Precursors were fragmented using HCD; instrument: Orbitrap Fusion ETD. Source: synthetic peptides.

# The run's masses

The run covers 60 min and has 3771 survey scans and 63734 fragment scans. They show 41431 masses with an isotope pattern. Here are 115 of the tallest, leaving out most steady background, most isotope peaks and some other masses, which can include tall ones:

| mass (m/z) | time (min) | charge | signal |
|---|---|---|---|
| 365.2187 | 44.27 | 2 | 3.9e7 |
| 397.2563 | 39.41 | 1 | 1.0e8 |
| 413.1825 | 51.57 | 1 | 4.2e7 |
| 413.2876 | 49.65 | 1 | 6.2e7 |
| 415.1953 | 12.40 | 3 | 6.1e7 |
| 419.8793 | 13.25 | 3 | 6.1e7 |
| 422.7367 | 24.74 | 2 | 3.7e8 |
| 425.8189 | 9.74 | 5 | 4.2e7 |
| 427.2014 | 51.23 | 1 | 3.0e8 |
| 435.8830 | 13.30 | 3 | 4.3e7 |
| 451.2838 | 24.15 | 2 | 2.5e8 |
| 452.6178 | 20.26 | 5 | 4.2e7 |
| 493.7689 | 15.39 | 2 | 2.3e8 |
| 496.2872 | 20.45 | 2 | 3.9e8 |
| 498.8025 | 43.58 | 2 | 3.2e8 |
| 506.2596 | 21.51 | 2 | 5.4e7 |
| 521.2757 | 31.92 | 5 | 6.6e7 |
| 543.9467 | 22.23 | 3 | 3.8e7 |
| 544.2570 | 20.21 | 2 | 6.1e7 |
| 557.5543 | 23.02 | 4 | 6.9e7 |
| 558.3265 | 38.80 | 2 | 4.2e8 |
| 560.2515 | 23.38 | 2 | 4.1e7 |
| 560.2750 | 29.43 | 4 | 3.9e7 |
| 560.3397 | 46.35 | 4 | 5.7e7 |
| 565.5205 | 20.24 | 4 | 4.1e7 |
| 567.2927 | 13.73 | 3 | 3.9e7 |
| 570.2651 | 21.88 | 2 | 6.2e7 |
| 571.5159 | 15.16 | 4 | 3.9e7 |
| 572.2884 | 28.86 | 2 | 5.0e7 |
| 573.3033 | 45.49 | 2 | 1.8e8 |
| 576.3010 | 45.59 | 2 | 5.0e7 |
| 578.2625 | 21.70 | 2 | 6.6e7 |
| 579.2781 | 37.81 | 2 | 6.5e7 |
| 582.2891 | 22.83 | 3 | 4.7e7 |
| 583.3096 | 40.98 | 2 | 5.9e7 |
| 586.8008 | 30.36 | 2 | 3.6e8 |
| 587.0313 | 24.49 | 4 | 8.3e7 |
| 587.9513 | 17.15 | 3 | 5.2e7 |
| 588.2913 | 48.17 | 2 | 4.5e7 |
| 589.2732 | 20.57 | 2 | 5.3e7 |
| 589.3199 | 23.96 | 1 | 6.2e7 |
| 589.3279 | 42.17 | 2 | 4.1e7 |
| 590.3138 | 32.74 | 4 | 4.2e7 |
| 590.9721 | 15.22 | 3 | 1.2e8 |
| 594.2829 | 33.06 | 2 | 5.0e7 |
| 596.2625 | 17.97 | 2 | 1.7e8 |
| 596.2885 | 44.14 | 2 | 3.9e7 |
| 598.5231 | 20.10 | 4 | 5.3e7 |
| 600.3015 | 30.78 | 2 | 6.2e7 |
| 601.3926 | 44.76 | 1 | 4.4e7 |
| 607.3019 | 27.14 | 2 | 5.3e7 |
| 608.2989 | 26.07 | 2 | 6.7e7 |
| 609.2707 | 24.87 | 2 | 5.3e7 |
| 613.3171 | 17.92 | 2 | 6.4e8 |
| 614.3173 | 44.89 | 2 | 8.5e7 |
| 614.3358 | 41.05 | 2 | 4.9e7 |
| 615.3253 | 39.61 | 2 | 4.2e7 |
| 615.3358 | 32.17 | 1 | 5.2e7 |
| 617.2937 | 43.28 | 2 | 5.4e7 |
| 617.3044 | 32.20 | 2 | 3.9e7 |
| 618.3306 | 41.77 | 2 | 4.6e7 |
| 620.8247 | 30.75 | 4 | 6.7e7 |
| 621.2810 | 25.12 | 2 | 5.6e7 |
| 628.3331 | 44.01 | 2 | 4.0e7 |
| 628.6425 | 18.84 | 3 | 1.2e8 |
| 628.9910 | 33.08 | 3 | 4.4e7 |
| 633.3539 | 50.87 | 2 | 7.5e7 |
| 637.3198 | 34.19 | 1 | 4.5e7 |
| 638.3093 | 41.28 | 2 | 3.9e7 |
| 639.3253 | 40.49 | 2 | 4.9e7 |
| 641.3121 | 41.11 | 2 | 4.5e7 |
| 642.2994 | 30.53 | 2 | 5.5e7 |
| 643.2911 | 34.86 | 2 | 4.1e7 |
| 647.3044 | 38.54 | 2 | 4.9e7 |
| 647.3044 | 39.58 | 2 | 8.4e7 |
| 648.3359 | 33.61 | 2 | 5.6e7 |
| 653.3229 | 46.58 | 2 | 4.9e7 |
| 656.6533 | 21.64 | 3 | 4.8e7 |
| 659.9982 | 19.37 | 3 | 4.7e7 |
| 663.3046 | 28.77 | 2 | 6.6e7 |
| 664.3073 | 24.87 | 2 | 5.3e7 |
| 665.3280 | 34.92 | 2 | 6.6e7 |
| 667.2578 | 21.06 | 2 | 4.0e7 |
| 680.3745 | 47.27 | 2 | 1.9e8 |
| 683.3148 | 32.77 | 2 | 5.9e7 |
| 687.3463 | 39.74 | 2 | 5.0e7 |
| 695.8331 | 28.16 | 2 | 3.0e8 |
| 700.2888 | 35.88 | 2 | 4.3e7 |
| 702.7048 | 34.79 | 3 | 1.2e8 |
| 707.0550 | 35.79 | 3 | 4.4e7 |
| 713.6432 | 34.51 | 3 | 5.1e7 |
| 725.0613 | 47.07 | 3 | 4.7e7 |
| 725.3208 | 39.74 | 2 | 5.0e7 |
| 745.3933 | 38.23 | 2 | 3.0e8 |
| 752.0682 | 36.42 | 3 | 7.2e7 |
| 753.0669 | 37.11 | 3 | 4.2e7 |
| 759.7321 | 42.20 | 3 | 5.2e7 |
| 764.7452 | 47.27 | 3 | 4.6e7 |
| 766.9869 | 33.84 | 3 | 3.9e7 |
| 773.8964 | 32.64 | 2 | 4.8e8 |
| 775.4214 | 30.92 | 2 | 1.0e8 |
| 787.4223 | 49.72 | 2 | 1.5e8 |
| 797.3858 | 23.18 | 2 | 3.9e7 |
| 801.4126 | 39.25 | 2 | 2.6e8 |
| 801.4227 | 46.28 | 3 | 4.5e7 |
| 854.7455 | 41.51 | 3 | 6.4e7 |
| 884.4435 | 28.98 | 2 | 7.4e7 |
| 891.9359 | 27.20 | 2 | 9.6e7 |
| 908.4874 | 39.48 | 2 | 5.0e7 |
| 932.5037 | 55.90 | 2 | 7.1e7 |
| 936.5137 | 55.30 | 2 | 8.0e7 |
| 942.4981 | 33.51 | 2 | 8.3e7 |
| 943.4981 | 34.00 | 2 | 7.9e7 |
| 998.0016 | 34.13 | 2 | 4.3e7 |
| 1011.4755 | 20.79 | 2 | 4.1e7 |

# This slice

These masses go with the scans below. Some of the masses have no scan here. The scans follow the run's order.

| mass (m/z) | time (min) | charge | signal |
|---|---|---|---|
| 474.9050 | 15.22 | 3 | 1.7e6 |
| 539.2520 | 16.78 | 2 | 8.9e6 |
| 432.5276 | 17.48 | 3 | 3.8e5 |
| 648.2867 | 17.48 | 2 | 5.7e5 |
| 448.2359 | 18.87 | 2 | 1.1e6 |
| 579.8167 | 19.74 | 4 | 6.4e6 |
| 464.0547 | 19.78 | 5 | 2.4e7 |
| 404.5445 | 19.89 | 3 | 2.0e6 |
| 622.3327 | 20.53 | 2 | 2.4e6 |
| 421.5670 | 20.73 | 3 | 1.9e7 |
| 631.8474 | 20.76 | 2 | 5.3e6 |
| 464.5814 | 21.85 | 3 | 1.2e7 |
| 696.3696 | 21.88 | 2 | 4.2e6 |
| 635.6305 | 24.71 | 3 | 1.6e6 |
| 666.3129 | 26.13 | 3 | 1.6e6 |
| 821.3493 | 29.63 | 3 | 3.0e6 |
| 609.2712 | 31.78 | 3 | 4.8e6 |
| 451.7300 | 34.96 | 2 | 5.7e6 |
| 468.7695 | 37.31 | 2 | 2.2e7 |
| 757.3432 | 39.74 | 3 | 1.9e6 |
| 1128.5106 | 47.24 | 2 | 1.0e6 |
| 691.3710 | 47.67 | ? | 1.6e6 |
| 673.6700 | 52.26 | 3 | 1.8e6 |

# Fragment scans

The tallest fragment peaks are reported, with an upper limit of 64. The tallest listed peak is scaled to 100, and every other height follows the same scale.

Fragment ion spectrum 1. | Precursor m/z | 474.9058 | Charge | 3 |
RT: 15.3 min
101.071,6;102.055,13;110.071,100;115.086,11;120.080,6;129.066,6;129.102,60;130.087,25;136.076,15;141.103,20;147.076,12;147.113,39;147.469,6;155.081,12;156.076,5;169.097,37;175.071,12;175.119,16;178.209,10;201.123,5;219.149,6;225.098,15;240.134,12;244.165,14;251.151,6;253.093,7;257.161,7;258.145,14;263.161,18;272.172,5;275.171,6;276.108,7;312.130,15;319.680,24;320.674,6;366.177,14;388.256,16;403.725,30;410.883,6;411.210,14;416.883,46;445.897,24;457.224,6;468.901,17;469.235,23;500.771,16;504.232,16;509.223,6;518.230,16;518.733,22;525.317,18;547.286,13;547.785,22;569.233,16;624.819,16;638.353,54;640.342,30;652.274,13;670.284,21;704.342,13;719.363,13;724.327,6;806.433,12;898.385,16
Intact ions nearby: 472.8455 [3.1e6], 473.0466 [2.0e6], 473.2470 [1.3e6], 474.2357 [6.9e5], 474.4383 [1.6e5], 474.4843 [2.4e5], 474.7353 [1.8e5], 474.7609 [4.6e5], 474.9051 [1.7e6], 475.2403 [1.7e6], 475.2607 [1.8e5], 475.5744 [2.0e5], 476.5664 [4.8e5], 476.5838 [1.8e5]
Match: SSHQETLDHIQK (prob. 99%)
Assignments: Imm-Q 101.071, Imm-E 102.055, Imm-H 110.071, y1-H2O 129.102, y1-NH3 130.087, a2 147.076, y1 147.113, b2 175.071, int. SH 225.098, int. HI 251.151, int. DH 253.093, y2-H2O 257.161, y2-NH3 258.145, y4++ 263.161, y2 275.171, b3 312.130, y5++ 320.674, int. LDH 366.177, y3 388.256, y10+++ 416.883, y11+++ 445.897, p-H2O+++ 468.901, p-H2O+++ 13C 469.235, b9-H2O++ 509.223, b9++ 518.230, y4 525.317, y9-H2O++ 547.286, b5 569.233, y10++ 624.819, y5 640.342, b6-H2O 652.274, b6 670.284, b8 898.385

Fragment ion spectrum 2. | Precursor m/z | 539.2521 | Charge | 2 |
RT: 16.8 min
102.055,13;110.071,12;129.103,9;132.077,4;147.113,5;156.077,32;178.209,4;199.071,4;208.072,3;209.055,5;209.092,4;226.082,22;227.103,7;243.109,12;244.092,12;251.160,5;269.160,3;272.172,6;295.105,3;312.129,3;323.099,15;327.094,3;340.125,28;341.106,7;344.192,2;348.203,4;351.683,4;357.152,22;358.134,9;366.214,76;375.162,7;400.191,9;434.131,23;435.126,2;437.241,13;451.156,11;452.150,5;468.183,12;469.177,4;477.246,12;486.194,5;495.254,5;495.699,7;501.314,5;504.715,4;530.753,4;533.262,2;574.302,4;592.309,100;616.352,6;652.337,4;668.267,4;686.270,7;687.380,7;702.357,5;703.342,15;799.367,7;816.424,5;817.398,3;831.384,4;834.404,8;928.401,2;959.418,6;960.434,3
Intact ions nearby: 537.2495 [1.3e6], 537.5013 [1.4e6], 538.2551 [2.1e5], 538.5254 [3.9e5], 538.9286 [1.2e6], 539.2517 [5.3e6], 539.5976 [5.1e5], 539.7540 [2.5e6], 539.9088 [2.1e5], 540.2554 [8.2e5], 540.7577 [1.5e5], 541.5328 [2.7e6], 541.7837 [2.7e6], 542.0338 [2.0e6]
Match: ENNQPEPLH (prob. 99%)
Assignments: a1 102.055, Imm-H 110.071, y1 156.077, int. PE-H2O 209.092, b2-H2O 226.082, int. PE 227.103, int. NQ 243.109, b2 244.092, y2 269.160, b3-H2O 340.125, b3-NH3 341.106, y3-H2O 348.203, y6-H2O++ 351.683, int. NNQ 357.152, b3 358.134, y3 366.214, int. PEPL 437.241, b4-H2O 468.183, y4-H2O 477.246, b4 486.194, y4 495.254, y5-H2O 574.302, y5 592.309, y6-H2O 702.357, y6-NH3 703.342, y7 834.404

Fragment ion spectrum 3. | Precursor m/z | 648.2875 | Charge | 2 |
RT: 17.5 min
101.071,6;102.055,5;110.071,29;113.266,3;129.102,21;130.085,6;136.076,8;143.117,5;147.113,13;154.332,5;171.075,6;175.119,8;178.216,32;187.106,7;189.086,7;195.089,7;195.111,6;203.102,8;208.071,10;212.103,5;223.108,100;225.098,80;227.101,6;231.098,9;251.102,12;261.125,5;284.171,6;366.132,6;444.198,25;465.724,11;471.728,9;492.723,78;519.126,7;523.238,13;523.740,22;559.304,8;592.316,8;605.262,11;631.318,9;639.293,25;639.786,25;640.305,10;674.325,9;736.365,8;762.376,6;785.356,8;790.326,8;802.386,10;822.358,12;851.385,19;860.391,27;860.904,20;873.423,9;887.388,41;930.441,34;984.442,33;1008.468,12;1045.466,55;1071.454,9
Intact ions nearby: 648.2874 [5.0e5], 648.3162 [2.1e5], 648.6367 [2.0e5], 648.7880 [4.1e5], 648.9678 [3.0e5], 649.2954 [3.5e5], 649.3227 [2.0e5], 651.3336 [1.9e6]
Match: SYDGAQDQFHK (prob. 99%)
Assignments: Imm-Q 101.071, Imm-H 110.071, y1-H2O 129.102, y1-NH3 130.085, Imm-Y 136.076, y1 147.113, a2 223.108, b2 251.102, y2 284.171, b3 366.132, y8++ 465.724, y9++ 523.238, y4 559.304, y5 674.325, y6-NH3 785.356, y6 802.386, y7 873.423, y8 930.441, y9 1045.466

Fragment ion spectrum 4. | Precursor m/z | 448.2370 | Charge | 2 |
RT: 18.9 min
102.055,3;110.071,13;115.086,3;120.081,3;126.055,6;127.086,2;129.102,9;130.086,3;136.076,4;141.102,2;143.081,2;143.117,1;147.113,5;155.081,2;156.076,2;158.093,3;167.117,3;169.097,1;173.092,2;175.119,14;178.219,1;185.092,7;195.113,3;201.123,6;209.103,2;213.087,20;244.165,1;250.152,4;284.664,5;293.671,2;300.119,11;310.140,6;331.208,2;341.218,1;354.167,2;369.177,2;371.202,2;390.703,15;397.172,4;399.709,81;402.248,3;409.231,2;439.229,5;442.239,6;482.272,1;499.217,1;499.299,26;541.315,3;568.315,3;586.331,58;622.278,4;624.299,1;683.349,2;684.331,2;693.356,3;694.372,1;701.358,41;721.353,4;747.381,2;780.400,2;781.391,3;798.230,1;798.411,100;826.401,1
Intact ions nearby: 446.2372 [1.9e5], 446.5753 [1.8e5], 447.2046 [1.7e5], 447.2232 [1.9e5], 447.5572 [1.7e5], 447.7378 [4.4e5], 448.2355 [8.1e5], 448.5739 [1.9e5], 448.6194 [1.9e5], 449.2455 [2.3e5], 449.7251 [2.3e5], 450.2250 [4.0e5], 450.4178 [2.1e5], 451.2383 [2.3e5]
Match: PPDSPAGVR (prob. 99%)
Assignments: int. PA-CO 141.102, y1-NH3 158.093, a2 167.117, int. PA 169.097, y1 175.119, int. SP 185.092, b2 195.113, int. PD 213.087, y5++ 250.152, y6-H2O++ 284.664, y6++ 293.671, int. PDS 300.119, b3 310.140, y3 331.208, a4 369.177, y8-H2O++ 390.703, b4 397.172, y8++ 399.709, y4 402.248, p-H2O++ 439.229, y5-NH3 482.272, y5 499.299, y6-H2O 568.315, y6 586.331, b7 622.278, y7-H2O 683.349, y7-NH3 684.331, a8 693.356, y7 701.358, b8 721.353, y8-H2O 780.400, y8-NH3 781.391, y8 798.411

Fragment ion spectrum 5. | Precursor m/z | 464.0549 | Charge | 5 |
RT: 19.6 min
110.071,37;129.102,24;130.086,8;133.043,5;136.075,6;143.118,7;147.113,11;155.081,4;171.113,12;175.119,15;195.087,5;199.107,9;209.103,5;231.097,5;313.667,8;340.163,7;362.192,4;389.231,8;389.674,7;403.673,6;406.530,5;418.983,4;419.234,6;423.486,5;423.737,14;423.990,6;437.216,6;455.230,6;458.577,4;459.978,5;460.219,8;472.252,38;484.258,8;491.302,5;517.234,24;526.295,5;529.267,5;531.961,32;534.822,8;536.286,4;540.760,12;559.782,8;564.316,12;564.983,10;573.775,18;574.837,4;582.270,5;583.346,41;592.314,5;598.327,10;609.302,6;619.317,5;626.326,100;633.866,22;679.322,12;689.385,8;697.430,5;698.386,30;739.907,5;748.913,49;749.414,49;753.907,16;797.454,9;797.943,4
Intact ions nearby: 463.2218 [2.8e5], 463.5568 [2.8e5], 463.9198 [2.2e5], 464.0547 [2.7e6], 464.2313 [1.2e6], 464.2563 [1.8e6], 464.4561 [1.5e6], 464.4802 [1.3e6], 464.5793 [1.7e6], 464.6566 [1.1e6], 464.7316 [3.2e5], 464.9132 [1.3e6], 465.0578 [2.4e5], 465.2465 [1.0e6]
Match: LRSDPGPPTETPSQRPSPLKR (prob. 99%)
Assignments: int. PG 155.081, int. PT-CO 171.113, y1 175.119, int. PT 199.107, int. TE 231.097, b6++ 313.667, b7++ 362.192, y10+++ 389.231, b4-NH3 455.230, b4 472.252, y8++ 491.302, y9-NH3++ 526.295, y14+++ 531.961, y9++ 534.822, y15+++ 564.316, y10-NH3++ 574.837, y10++ 583.346, a6 598.327, b6-NH3 609.302, b6 626.326, y11++ 633.866, y12-H2O++ 689.385, y6 697.430, y12++ 698.386, y13-H2O++ 739.907, y13++ 748.913, y13++ 13C 749.414

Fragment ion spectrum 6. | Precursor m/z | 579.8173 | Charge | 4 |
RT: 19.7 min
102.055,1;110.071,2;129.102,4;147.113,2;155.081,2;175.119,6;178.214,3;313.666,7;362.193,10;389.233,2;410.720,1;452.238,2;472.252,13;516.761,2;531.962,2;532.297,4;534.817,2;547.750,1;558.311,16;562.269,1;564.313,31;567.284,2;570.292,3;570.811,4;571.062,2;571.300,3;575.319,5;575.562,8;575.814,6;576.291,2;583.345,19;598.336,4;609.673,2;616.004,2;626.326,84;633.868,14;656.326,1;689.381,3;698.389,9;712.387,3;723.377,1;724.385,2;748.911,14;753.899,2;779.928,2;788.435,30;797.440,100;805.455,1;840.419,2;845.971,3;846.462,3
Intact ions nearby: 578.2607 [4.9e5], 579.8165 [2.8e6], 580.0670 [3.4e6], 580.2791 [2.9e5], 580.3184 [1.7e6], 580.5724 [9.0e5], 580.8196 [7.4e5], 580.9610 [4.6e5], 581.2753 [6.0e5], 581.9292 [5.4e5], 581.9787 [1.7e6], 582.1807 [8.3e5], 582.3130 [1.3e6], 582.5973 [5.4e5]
Same neutral mass as scan 5, in a different charge state and at about the same time. Shared peaks include scan 5's y9++, y10++, y10+++, y11++, y12++, y13++, y14+++ and y15+++.
Match: LRSDPGPPTETPSQRPSPLKR (prob. 90%)
Assignments: Imm-E 102.055, int. PG 155.081, y1 175.119, b6++ 313.666, b7++ 362.193, y10+++ 389.233, b8++ 410.720, b9-H2O++ 452.238, b4 472.252, b10-H2O++ 516.761, y14+++ 531.962, y14+++ 13C 532.297, y9++ 534.817, y15+++ 564.313, b11-H2O++ 567.284, p-H2O++++ 575.319, p-NH3++++ 575.562, p-NH3++++ 13C 575.814, b11++ 576.291, y10++ 583.345, a6 598.336, b6 626.326, y11++ 633.868, y12-H2O++ 689.381, y12++ 698.389, b7 723.377, y13++ 748.911, y14-H2O++ 788.435, y14++ 797.440, y15++ 845.971, y15++ 13C 846.462

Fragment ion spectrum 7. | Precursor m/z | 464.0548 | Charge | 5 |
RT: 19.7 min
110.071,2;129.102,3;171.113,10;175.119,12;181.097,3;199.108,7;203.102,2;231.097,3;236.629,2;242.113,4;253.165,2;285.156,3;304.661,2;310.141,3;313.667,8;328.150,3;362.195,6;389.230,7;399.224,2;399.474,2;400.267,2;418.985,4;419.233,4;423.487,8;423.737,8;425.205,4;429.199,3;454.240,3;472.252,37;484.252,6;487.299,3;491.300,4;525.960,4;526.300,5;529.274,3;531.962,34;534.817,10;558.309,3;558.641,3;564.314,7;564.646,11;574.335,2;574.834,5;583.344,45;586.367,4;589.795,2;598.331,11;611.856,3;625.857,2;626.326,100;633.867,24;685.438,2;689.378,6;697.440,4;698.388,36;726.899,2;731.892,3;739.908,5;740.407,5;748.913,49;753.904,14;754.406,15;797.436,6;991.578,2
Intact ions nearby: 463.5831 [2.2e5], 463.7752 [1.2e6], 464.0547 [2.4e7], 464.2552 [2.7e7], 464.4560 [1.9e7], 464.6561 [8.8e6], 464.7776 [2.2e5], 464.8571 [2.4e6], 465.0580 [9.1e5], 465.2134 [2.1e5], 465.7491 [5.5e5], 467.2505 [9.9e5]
The same precursor as scan 5 and at about the same time. Shared peaks include that scan's y9++, y10++, y10+++, y11++, y12++, y13++, y14+++ and y15+++.
Match: LRSDPGPPTETPSQRPSPLKR (prob. 99%)
Assignments: int. PT-CO 171.113, y1 175.119, int. PT-H2O 181.097, int. PT 199.108, int. TE-CO 203.102, int. TE 231.097, b4++ 236.629, b2-NH3 253.165, b5++ 285.156, b6-H2O++ 304.661, int. PTE-H2O 310.141, b6++ 313.667, int. PTE 328.150, b7++ 362.195, y10+++ 389.230, int. PPTE 425.205, int. PTET 429.199, b4-H2O 454.240, b4 472.252, y8++ 491.300, y9-NH3++ 526.300, y14+++ 531.962, y9++ 534.817, y15+++ 564.314, y15+++ 13C 564.646, y10-H2O++ 574.335, y10-NH3++ 574.834, y10++ 583.344, a6 598.331, b6 626.326, y11++ 633.867, y12-H2O++ 689.378, y6 697.440, y12++ 698.388, y13-H2O++ 739.908, y13-H2O++ 13C 740.407, y13++ 748.913, y14++ 797.436

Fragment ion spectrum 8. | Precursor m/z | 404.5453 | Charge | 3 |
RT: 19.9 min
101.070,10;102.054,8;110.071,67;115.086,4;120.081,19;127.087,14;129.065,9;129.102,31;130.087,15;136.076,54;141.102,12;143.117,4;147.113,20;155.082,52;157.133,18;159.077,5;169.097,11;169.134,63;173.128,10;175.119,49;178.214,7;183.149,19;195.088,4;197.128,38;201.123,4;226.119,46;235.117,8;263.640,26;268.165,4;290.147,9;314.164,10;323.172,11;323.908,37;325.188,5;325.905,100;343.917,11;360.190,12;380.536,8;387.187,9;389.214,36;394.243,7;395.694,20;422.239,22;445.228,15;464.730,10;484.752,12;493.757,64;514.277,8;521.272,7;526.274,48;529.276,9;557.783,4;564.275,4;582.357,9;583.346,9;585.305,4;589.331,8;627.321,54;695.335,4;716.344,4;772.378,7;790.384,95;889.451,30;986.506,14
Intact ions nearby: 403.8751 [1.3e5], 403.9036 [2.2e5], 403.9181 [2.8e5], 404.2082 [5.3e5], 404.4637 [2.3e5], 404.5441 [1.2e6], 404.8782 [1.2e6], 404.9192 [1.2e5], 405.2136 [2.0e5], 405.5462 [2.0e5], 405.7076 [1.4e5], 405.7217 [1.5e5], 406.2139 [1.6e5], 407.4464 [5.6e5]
Match: PGAPVYTHVDR (prob. 99%)
Assignments: int. GA-CO 101.070, Imm-H 110.071, a2 127.087, int. GA 129.065, Imm-Y 136.076, int. AP-CO 141.102, b2 155.082, int. AP 169.097, int. PV-CO 169.134, y1 175.119, int. PV 197.128, b3 226.119, y4++ 263.640, int. APV 268.165, y2 290.147, y5++ 314.164, b4 323.172, int. GAPV 325.188, int. PVY 360.190, y6-NH3++ 387.187, y3 389.214, a5 394.243, y6++ 395.694, b5 422.239, y7++ 445.228, y8-H2O++ 484.752, y8++ 493.757, y4 526.274, y9++ 529.276, y10++ 557.783, b6 585.305, y5 627.321, y6-H2O 772.378, y6 790.384, y7 889.451, y8 986.506

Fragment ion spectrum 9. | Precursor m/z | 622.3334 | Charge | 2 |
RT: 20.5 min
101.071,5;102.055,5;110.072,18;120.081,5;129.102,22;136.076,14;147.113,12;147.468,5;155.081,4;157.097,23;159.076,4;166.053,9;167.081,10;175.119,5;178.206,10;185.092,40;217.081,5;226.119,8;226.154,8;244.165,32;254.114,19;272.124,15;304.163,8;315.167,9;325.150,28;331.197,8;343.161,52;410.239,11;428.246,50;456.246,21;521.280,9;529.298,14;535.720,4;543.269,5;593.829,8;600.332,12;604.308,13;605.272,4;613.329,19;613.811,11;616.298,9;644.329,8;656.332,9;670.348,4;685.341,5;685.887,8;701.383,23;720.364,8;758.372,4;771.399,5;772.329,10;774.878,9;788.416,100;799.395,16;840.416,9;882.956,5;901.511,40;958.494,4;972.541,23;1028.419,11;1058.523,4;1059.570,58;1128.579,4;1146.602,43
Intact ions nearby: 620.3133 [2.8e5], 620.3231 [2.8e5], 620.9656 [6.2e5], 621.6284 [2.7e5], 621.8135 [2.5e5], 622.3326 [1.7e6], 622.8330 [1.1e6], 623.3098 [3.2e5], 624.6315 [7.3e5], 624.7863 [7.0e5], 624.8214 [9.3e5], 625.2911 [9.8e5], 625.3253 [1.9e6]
Match: PSSAISTATPSPK (prob. 99%)
Assignments: y1-H2O 129.102, y1 147.113, a2 157.097, int. SA 159.076, b2-H2O 167.081, b2 185.092, y2-H2O 226.154, y2 244.165, b3-H2O 254.114, b3 272.124, a4 315.167, b4-H2O 325.150, y3 331.197, b4 343.161, y4-H2O 410.239, y4 428.246, b5 456.246, y11-H2O++ 521.280, y5 529.298, y6 600.332, p-H2O++ 613.329, p-NH3++ 613.811, b7 644.329, y7 701.383, y8 788.416, y10 972.541, y11 1059.570, y12 1146.602

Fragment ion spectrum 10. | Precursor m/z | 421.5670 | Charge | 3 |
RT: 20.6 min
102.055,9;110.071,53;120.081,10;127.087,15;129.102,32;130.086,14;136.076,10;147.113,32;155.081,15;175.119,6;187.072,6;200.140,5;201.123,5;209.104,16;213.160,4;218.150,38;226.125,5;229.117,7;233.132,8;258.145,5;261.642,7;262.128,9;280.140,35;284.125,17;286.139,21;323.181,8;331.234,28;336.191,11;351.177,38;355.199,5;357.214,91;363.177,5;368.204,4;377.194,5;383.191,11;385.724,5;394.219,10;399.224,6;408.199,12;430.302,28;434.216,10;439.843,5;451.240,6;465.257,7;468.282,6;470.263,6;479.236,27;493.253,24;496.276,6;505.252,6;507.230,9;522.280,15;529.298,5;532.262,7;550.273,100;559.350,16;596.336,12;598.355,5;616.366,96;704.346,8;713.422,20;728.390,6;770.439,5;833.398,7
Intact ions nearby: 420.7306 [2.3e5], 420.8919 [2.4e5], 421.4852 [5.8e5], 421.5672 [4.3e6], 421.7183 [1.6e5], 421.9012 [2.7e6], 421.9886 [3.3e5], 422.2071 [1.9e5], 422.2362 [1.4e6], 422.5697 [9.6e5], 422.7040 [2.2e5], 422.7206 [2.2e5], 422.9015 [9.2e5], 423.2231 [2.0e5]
Match: AAHAAAGPGEVLAK (prob. 99%)
Assignments: Imm-E 102.055, Imm-H 110.071, int. GP-CO 127.087, y1-H2O 129.102, y1-NH3 130.086, y1 147.113, int. GP 155.081, int. GE 187.072, y2-H2O 200.140, y2-NH3 201.123, int. AH 209.104, int. VL 213.160, y2 218.150, int. EV 229.117, b3-H2O 262.128, b3 280.140, int. PGE 284.125, int. GEV 286.139, a4 323.181, y3 331.234, b4 351.177, y7++ 357.214, int. PGEV 383.191, y8++ 385.724, int. GEVL 399.224, y4 430.302, a6 465.257, b6 493.253, int. PGEVL 496.276, a7 522.280, b7-H2O 532.262, b7 550.273, y5 559.350, y6-H2O 598.355, y6 616.366, b9 704.346, y7 713.422, y8 770.439, b10 833.398

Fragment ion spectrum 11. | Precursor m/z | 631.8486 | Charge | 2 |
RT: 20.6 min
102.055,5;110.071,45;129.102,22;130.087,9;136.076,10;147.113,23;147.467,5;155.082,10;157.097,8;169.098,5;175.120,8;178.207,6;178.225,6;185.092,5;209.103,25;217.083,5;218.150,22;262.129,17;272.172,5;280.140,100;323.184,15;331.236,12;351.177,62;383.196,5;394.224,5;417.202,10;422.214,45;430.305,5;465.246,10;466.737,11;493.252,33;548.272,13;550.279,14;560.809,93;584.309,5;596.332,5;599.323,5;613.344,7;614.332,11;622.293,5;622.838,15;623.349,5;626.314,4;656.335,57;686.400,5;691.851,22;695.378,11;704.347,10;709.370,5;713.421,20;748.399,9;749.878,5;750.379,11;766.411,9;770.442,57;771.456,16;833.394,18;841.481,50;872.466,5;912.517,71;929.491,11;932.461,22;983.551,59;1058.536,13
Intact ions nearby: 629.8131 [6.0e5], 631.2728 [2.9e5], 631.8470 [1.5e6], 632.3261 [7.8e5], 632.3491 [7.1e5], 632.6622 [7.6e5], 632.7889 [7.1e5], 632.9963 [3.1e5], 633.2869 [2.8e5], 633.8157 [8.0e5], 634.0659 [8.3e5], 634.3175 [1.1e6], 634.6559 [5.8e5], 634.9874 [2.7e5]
The same neutral mass as scan 10, at another charge and at about the same time. Recurring here: scan 10's b9, b10, y1, y2, y3, y4, y7 and y8.
Match: AAHAAAGPGEVLAK (prob. 99%)
Assignments: Imm-E 102.055, Imm-H 110.071, y1-H2O 129.102, y1-NH3 130.087, y1 147.113, int. GP 155.082, int. AH 209.103, y2 218.150, b3-H2O 262.129, b3 280.140, a4 323.184, y3 331.236, b4 351.177, int. PGEV 383.196, a5 394.224, b10++ 417.202, b5 422.214, y4 430.305, b11++ 466.737, b6 493.252, b7 550.279, y12++ 560.809, y13++ 596.332, p-H2O++ 622.838, p-H2O++ 13C 623.349, b9 704.347, y7 713.421, y8 770.442, y8 13C 771.456, b10 833.394, y9 841.481, y10 912.517, b11 932.461, y11 983.551

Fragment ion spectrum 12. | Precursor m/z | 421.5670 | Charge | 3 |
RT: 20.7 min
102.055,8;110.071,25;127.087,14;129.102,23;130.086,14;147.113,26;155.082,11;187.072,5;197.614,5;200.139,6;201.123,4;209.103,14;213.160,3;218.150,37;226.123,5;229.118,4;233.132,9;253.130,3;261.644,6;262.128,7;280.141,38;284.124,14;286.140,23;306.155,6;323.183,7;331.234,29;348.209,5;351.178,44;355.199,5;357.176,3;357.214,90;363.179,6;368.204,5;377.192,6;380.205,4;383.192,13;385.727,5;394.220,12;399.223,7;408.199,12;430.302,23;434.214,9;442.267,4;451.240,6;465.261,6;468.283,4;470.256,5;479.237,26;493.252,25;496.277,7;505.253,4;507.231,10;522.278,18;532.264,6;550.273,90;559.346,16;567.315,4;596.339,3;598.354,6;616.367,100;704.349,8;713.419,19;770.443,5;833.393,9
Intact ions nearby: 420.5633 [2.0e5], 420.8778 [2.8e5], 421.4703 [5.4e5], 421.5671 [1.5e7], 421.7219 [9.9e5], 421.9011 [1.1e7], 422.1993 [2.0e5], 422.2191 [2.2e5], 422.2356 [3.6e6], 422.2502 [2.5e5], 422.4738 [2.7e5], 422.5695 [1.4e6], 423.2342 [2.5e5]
The same precursor as scan 10 and at about the same time. The peaks in common include scan 10's y3, y4, y5, y6, y7, y7++, y8 and y8++.
Match: AAHAAAGPGEVLAK (prob. 99%)
Assignments: Imm-E 102.055, Imm-H 110.071, int. GP-CO 127.087, y1-H2O 129.102, y1-NH3 130.086, y1 147.113, int. GP 155.082, int. GE 187.072, y2-H2O 200.139, y2-NH3 201.123, int. AH 209.103, int. VL 213.160, y2 218.150, int. AGP 226.123, int. EV 229.118, b3-H2O 262.128, b3 280.141, int. PGE 284.124, int. GEV 286.140, a4 323.183, y3 331.234, y7-H2O++ 348.209, b4 351.178, y7++ 357.214, int. PGEV 383.192, y8++ 385.727, int. GEVL 399.223, y4 430.302, a6 465.261, b6 493.252, int. PGEVL 496.277, a7 522.278, b7-H2O 532.264, b7 550.273, y5 559.346, int. PGEVLA 567.315, y6-H2O 598.354, y6 616.367, b9 704.349, y7 713.419, y8 770.443, b10 833.393

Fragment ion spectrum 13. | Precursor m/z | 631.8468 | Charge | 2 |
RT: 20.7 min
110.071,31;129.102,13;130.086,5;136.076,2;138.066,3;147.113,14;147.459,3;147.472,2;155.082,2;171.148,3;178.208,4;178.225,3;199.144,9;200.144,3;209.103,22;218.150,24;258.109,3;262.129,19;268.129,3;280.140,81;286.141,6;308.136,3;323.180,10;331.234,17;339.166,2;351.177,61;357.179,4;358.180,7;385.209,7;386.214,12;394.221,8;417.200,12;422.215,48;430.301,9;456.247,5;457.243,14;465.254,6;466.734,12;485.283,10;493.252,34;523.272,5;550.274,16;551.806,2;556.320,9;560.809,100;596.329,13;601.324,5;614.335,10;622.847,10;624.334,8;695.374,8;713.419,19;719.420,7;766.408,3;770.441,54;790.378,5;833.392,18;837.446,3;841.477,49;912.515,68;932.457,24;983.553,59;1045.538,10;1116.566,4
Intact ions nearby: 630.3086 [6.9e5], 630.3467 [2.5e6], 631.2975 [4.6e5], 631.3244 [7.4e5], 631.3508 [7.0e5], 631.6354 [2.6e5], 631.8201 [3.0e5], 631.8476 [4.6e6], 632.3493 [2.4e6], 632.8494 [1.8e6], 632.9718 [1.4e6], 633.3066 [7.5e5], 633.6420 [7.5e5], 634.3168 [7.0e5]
The same neutral mass as scan 10, at another charge and at about the same time. Shared peaks include scan 10's b7, b10, y1, y2, y3, y4, y7 and y8.
Match: AAHAAAGPGEVLAK (prob. 99%)
Assignments: Imm-H 110.071, y1-H2O 129.102, y1-NH3 130.086, y1 147.113, int. GP 155.082, int. AH 209.103, y2 218.150, b3-H2O 262.129, int. GEV-H2O 268.129, b3 280.140, int. GEV 286.141, a4 323.180, y3 331.234, b4 351.177, a5 394.221, b10++ 417.200, b5 422.215, y4 430.301, a6 465.254, b11++ 466.734, b6 493.252, b12++ 523.272, b7 550.274, y12-H2O++ 551.806, y12++ 560.809, y13++ 596.329, p-H2O++ 622.847, y7 713.419, y8 770.441, b10 833.392, y9 841.477, y10 912.515, b11 932.457, y11 983.553, b12 1045.538

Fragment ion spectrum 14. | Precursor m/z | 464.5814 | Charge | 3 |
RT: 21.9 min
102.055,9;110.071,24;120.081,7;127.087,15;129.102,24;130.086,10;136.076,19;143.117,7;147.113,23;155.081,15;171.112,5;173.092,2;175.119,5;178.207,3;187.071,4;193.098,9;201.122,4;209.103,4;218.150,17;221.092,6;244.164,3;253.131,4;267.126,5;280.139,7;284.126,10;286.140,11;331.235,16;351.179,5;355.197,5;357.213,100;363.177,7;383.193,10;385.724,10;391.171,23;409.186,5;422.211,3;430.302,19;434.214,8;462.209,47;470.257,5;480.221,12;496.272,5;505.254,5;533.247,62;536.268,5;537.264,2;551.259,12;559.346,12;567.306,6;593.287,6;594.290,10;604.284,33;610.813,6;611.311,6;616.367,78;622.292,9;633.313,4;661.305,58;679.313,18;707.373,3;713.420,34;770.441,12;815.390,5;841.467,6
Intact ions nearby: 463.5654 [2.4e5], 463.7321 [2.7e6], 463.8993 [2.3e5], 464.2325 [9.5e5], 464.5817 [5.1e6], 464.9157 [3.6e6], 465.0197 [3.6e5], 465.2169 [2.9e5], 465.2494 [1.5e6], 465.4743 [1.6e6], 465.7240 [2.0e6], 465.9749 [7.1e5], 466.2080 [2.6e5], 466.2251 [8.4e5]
Relative to scan 11, the neutral mass is about 129.04 Da heavier. Recurring here: that scan's y1, y2, y3, y4, y7 and y8. Moved by the same mass: that scan's b3 to 409.186 (b4 here), b4 to 480.221 (b5 here), b5 to 551.259 (b6 here), b6 to 622.292 (b7 here), b7 to 679.313 (b8 here).
Match: EAAHAAAGPGEVLAK (prob. 99%)
Assignments: a1 102.055, Imm-H 110.071, int. GP-CO 127.087, y1-H2O 129.102, y1-NH3 130.086, y1 147.113, int. GP 155.081, a2 173.092, int. GE 187.071, y2-NH3 201.122, int. AH 209.103, y2 218.150, b6-H2O++ 267.126, int. AAH 280.139, int. PGE 284.126, int. GEV 286.140, y3 331.235, int. AAHA 351.179, y7++ 357.213, int. PGEV 383.193, y8++ 385.724, b4-H2O 391.171, b4 409.186, y4 430.302, b5-H2O 462.209, b5 480.221, int. PGEVL 496.272, b6-H2O 533.247, b6 551.259, y5 559.346, int. PGEVLA 567.306, b7-H2O 604.284, y6 616.367, b7 622.292, b8-H2O 661.305, b8 679.313, y7 713.420, y8 770.441

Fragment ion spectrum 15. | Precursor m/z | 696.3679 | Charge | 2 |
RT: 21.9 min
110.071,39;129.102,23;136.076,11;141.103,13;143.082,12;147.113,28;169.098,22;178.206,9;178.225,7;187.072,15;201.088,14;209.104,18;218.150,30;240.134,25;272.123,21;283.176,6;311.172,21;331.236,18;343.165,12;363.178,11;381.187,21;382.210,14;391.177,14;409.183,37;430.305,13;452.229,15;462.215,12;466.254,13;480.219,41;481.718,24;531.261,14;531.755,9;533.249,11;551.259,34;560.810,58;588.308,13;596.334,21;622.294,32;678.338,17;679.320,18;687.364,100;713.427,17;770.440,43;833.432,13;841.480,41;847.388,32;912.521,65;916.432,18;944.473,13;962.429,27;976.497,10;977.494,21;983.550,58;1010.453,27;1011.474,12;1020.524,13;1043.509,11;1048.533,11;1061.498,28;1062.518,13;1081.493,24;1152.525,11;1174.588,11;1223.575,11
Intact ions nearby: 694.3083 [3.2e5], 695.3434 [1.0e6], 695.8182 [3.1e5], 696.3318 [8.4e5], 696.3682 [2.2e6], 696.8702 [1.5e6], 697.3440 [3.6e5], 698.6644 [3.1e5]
The same neutral mass as scan 14, at another charge and at about the same time. Recurring here: scan 14's b7, b8, y1, y2, y3, y4, y7 and y8.
Match: EAAHAAAGPGEVLAK (prob. 99%)
Assignments: Imm-H 110.071, y1-H2O 129.102, int. AA 143.082, y1 147.113, int. GE 187.072, b2 201.088, int. AH 209.104, y2 218.150, b3 272.123, y3 331.236, a4 381.187, b4-H2O 391.177, b4 409.183, y4 430.305, a5 452.229, b5-H2O 462.215, b5 480.219, b11++ 481.718, b12++ 531.261, b12++ 13C 531.755, b6-H2O 533.249, b6 551.259, y12++ 560.810, y13++ 596.334, b7 622.294, b8 679.320, p-H2O++ 687.364, y7 713.427, y8 770.440, y9 841.480, y10 912.521, b11 962.429, y11 983.550, b12-H2O 1043.509, b12 1061.498, b12 13C 1062.518, b13 1174.588

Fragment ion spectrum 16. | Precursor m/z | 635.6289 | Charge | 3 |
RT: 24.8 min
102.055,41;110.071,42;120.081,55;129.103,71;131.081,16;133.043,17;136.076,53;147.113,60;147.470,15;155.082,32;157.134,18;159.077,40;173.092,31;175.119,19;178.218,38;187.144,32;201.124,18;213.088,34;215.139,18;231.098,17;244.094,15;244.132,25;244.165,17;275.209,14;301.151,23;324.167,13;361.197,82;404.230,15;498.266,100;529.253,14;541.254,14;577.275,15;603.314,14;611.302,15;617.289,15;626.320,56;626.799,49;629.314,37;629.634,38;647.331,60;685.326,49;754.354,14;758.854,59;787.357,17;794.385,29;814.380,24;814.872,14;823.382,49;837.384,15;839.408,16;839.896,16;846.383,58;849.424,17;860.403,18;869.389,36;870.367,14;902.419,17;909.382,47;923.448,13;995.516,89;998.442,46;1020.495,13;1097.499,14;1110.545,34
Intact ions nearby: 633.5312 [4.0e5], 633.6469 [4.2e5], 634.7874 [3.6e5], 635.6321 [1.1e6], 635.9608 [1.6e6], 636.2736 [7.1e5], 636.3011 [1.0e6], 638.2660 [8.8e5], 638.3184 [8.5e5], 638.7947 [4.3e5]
Match: no reliable match

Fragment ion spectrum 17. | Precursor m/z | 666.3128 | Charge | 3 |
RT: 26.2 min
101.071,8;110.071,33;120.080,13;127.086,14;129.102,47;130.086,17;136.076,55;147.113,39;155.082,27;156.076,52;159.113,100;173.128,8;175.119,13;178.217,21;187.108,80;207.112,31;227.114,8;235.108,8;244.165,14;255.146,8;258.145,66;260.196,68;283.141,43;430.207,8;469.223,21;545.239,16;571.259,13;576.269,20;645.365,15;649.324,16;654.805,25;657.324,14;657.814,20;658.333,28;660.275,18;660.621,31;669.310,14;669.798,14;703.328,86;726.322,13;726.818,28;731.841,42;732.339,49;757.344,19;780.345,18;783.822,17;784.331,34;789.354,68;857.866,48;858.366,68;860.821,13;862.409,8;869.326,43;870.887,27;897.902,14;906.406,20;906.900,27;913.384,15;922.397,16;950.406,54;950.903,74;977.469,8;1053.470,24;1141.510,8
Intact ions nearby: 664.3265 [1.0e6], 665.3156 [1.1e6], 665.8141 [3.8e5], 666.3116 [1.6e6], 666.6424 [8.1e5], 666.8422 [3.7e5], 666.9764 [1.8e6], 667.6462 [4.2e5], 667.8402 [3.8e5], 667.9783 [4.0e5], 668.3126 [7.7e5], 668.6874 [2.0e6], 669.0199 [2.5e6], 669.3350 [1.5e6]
Match: SVAYNGPPASPSHETGAFAH (prob. 90%)
Assignments: Imm-H 110.071, Imm-F 120.080, Imm-Y 136.076, y1 156.076, a2 159.113, b2 187.108, y2 227.114, b3 258.145, y13++ 654.805, y14++ 703.328, y15++ 731.841, y7 732.339, y16-NH3++ 780.345, y10 1053.470

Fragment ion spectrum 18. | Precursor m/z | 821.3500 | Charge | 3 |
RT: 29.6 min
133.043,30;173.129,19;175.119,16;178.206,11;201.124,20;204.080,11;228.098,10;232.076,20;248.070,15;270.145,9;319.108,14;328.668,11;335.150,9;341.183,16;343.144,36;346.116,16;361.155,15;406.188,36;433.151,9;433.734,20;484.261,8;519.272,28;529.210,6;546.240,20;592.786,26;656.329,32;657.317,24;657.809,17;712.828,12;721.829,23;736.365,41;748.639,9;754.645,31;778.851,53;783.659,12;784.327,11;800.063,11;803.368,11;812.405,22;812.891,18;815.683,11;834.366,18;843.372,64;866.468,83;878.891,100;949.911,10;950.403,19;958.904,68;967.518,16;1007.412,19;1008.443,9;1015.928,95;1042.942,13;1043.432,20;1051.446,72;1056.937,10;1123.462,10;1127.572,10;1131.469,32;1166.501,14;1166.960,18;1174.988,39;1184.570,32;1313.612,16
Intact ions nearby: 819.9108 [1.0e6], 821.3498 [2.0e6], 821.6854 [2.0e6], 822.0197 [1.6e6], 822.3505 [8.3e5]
Match: ISC[+57.0215]ANC[+57.0215]AENEEGC[+57.0215]TPLHLAC[+57.0215]R (prob. 99%)
Assignments: Imm-C(cam) 133.043, a2 173.129, y1 175.119, b2 201.124, int. C[+57.0215]A-CO 204.080, int. C[+57.0215]A 232.076, int. SC[+57.0215] 248.070, int. SC[+57.0215]A 319.108, y5++ 328.668, y2 335.150, b3-H2O 343.144, int. C[+57.0215]AN 346.116, b3 361.155, y3 406.188, int. SC[+57.0215]AN 433.151, y7++ 433.734, y8++ 484.261, y4 519.272, b5-NH3 529.210, b5 546.240, y10++ 592.786, y5 656.329, y11++ 657.317, y11++ 13C 657.809, y12-H2O++ 712.828, y12++ 721.829, y19+++ 754.645, y13++ 778.851, y20+++ 783.659, p-NH3+++ 815.683, y14-H2O++ 834.366, y14++ 843.372, y7 866.468, y15++ 878.891, y16-H2O++ 949.911, y16-NH3++ 950.403, y16++ 958.904, y8 967.518, y17-NH3++ 1007.412, y17++ 1015.928, y18-NH3++ 1042.942, y18-NH3++ 13C 1043.432, y18++ 1051.446, y19++ 1131.469, y20++ 1174.988, y10 1184.570, y11 1313.612

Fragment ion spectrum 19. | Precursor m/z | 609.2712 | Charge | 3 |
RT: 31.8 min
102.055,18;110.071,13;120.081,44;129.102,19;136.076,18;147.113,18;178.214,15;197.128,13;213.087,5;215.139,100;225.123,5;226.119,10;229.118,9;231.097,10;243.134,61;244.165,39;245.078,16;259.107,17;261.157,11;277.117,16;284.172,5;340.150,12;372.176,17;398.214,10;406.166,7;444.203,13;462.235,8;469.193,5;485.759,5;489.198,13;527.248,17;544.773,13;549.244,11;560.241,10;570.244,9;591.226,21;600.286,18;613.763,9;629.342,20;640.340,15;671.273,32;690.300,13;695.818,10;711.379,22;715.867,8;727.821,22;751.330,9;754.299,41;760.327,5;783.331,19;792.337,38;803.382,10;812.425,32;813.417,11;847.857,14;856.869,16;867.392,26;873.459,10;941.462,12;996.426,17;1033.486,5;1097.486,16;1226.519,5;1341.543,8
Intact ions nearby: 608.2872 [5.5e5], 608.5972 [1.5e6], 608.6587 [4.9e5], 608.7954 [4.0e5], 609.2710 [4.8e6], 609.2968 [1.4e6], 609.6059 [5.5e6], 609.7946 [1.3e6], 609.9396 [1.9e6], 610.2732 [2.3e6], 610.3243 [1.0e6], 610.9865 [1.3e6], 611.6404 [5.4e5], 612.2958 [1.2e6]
Match: LEELDETELYM[+15.9949]C[+57.0215]HK (prob. 99%)
Assignments: Imm-E 102.055, Imm-H 110.071, y1-H2O 129.102, Imm-Y 136.076, y1 147.113, int. ET-H2O 213.087, a2 215.139, b2-H2O 225.123, int. LD 229.118, int. ET 231.097, b2 243.134, int. DE 245.078, y2 284.172, b3 372.176, y3 444.203, y8++ 549.244, b5 600.286, y9++ 613.763, y10++ 671.273, y5-CH4SO 690.300, y11-CH4SO++ 695.818, y11++ 727.821, y5 754.299, y12-H2O++ 783.331, y12++ 792.337, y6-CH4SO 803.382, y13-H2O++ 847.857, y13++ 856.869, y6 867.392, y7 996.426, y8-CH4SO 1033.486, y8 1097.486, y9 1226.519, y10 1341.543

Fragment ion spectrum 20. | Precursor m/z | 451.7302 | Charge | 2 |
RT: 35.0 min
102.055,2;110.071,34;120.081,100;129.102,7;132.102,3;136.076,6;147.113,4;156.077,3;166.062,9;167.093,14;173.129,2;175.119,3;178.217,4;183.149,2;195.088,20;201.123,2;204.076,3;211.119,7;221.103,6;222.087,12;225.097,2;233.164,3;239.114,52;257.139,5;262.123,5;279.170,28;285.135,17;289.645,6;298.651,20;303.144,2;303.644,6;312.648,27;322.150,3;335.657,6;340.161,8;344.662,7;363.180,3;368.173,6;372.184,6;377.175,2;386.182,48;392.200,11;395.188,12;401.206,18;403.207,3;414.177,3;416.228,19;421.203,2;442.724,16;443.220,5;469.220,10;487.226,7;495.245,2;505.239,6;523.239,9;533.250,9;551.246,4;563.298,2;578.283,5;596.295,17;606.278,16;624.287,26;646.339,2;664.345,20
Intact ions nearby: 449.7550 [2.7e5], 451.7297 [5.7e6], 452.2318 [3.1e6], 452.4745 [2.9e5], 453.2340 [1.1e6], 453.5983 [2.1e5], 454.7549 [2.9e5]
Match: THTFHFL (prob. 99%)
Assignments: Imm-H 110.071, Imm-F 120.081, y1 132.102, a2 211.119, b2-H2O 221.103, b2 239.114, int. FH-CO 257.139, y2 279.170, int. FH 285.135, b5-H2O++ 303.644, b5++ 312.648, b3-H2O 322.150, b3 340.161, b6-H2O++ 377.175, b6++ 386.182, y6-H2O++ 392.200, y6++ 401.206, y3 416.228, p-H2O++ 442.724, p-NH3++ 443.220, b4-H2O 469.220, b4 487.226, int. HTFH 523.239, int. TFHF 533.250, y4 563.298, a5 596.295, b5-H2O 606.278, b5 624.287, y5-H2O 646.339, y5 664.345

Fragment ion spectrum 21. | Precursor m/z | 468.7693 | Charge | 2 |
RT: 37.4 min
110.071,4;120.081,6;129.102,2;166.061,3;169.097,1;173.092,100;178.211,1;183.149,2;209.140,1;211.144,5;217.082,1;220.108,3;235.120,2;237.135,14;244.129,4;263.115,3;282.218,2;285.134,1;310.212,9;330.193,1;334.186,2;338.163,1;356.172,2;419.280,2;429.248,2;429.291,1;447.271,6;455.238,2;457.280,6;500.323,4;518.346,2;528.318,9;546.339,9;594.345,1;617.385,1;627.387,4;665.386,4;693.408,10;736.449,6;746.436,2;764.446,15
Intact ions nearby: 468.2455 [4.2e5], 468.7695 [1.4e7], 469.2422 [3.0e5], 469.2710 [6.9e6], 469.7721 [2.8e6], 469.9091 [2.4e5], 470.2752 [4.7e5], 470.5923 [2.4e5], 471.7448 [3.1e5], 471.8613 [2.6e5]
Match: VHPLVFAPG (prob. 99%)
Assignments: Imm-H 110.071, Imm-F 120.081, int. AP 169.097, y2 173.092, int. PL-CO 183.149, a2 209.140, int. PL 211.144, int. HP 235.120, b2 237.135, y3 244.129, int. PLV 310.212, b3 334.186, a4 419.280, b4 447.271, int. PLVF 457.280, a5 518.346, int. PLVFA 528.318, b5 546.339, b6 693.408, a7 736.449, b7-H2O 746.436, b7 764.446

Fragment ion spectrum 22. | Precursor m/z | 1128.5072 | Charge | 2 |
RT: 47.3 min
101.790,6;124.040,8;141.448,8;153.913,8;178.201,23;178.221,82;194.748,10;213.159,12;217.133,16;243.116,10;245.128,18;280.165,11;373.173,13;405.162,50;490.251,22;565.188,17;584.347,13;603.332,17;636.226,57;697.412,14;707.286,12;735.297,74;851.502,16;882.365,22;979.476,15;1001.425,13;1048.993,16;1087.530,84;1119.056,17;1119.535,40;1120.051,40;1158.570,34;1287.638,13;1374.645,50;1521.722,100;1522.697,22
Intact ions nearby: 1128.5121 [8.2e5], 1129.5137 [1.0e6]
Match: PFC[+57.0215]C[+57.0215]AVFSEAPNSWIVEDK (prob. 99%)
Assignments: int. IV 213.159, a2 217.133, b2 245.128, y3-H2O 373.173, b3 405.162, y4 490.251, b4 565.188, y5 603.332, b5 636.226, b6 735.297, b7 882.365, y9 1087.530, y10 1158.570, y11 1287.638, y12 1374.645, y13 1521.722

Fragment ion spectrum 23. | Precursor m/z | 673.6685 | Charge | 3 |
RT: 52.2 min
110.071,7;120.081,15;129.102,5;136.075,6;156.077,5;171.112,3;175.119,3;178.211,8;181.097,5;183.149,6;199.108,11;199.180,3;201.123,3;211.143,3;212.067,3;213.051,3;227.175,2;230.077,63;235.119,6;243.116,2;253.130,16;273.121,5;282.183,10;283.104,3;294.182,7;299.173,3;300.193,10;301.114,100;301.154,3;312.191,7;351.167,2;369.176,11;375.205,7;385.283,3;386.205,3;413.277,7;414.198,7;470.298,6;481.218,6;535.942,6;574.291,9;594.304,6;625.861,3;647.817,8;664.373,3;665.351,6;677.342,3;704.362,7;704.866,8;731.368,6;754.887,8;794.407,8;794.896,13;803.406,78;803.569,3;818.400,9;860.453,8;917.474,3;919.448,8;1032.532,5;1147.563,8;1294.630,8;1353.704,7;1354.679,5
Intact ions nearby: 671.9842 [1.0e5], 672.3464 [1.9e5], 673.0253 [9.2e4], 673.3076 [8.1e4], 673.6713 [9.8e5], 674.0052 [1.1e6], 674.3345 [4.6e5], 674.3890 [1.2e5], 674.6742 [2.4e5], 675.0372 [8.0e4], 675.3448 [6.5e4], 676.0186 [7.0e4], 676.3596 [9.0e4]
Match: DNAIPTIFDLTSHLNNPH (prob. 99%)
Assignments: Imm-H 110.071, Imm-F 120.081, y1 156.077, int. PT-CO 171.112, int. PT-H2O 181.097, int. IP-CO 183.149, int. PT 199.108, int. IP 211.143, b2-H2O 212.067, b2-NH3 213.051, b2 230.077, y2-H2O 235.119, y2 253.130, a3 273.121, int. AIP 282.183, b3-H2O 283.104, int. IPT-H2O 294.182, int. NAI 299.173, b3 301.114, int. IPT 312.191, a4 386.205, b4 414.198, y4 481.218, y10++ 574.291, y5 594.304, y11++ 647.817, y12++ 704.362, y12++ 13C 704.866, y6 731.368, y13++ 754.887, y14-H2O++ 794.407, y14-NH3++ 794.896, y14++ 803.406, y7 818.400, y8 919.448, y9 1032.532, y10 1147.563, y11 1294.630

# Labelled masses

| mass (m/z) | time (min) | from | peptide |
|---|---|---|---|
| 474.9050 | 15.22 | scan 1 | SSHQETLDHIQK |
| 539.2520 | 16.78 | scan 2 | ENNQPEPLH |
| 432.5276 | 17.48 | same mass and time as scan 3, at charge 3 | SYDGAQDQFHK |
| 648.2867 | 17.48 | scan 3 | SYDGAQDQFHK |
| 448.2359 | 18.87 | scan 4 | PPDSPAGVR |
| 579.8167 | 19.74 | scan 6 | LRSDPGPPTETPSQRPSPLKR |
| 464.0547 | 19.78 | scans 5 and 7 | LRSDPGPPTETPSQRPSPLKR |
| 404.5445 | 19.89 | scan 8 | PGAPVYTHVDR |
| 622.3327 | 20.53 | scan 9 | PSSAISTATPSPK |
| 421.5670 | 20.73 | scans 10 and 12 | AAHAAAGPGEVLAK |
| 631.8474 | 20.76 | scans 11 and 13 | AAHAAAGPGEVLAK |
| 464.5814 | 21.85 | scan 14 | EAAHAAAGPGEVLAK |
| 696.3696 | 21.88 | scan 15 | EAAHAAAGPGEVLAK |
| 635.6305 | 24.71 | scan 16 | not assigned |
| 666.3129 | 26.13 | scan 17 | SVAYNGPPASPSHETGAFAH |
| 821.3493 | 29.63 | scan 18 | ISC[+57.0215]ANC[+57.0215]AENEEGC[+57.0215]TPLHLAC[+57.0215]R |
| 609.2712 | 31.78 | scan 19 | LEELDETELYM[+15.9949]C[+57.0215]HK |
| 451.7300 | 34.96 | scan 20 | THTFHFL |
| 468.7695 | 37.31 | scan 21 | VHPLVFAPG |
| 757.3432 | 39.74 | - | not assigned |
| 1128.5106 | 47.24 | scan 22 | PFC[+57.0215]C[+57.0215]AVFSEAPNSWIVEDK |
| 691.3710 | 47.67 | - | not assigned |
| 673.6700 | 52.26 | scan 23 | DNAIPTIFDLTSHLNNPH |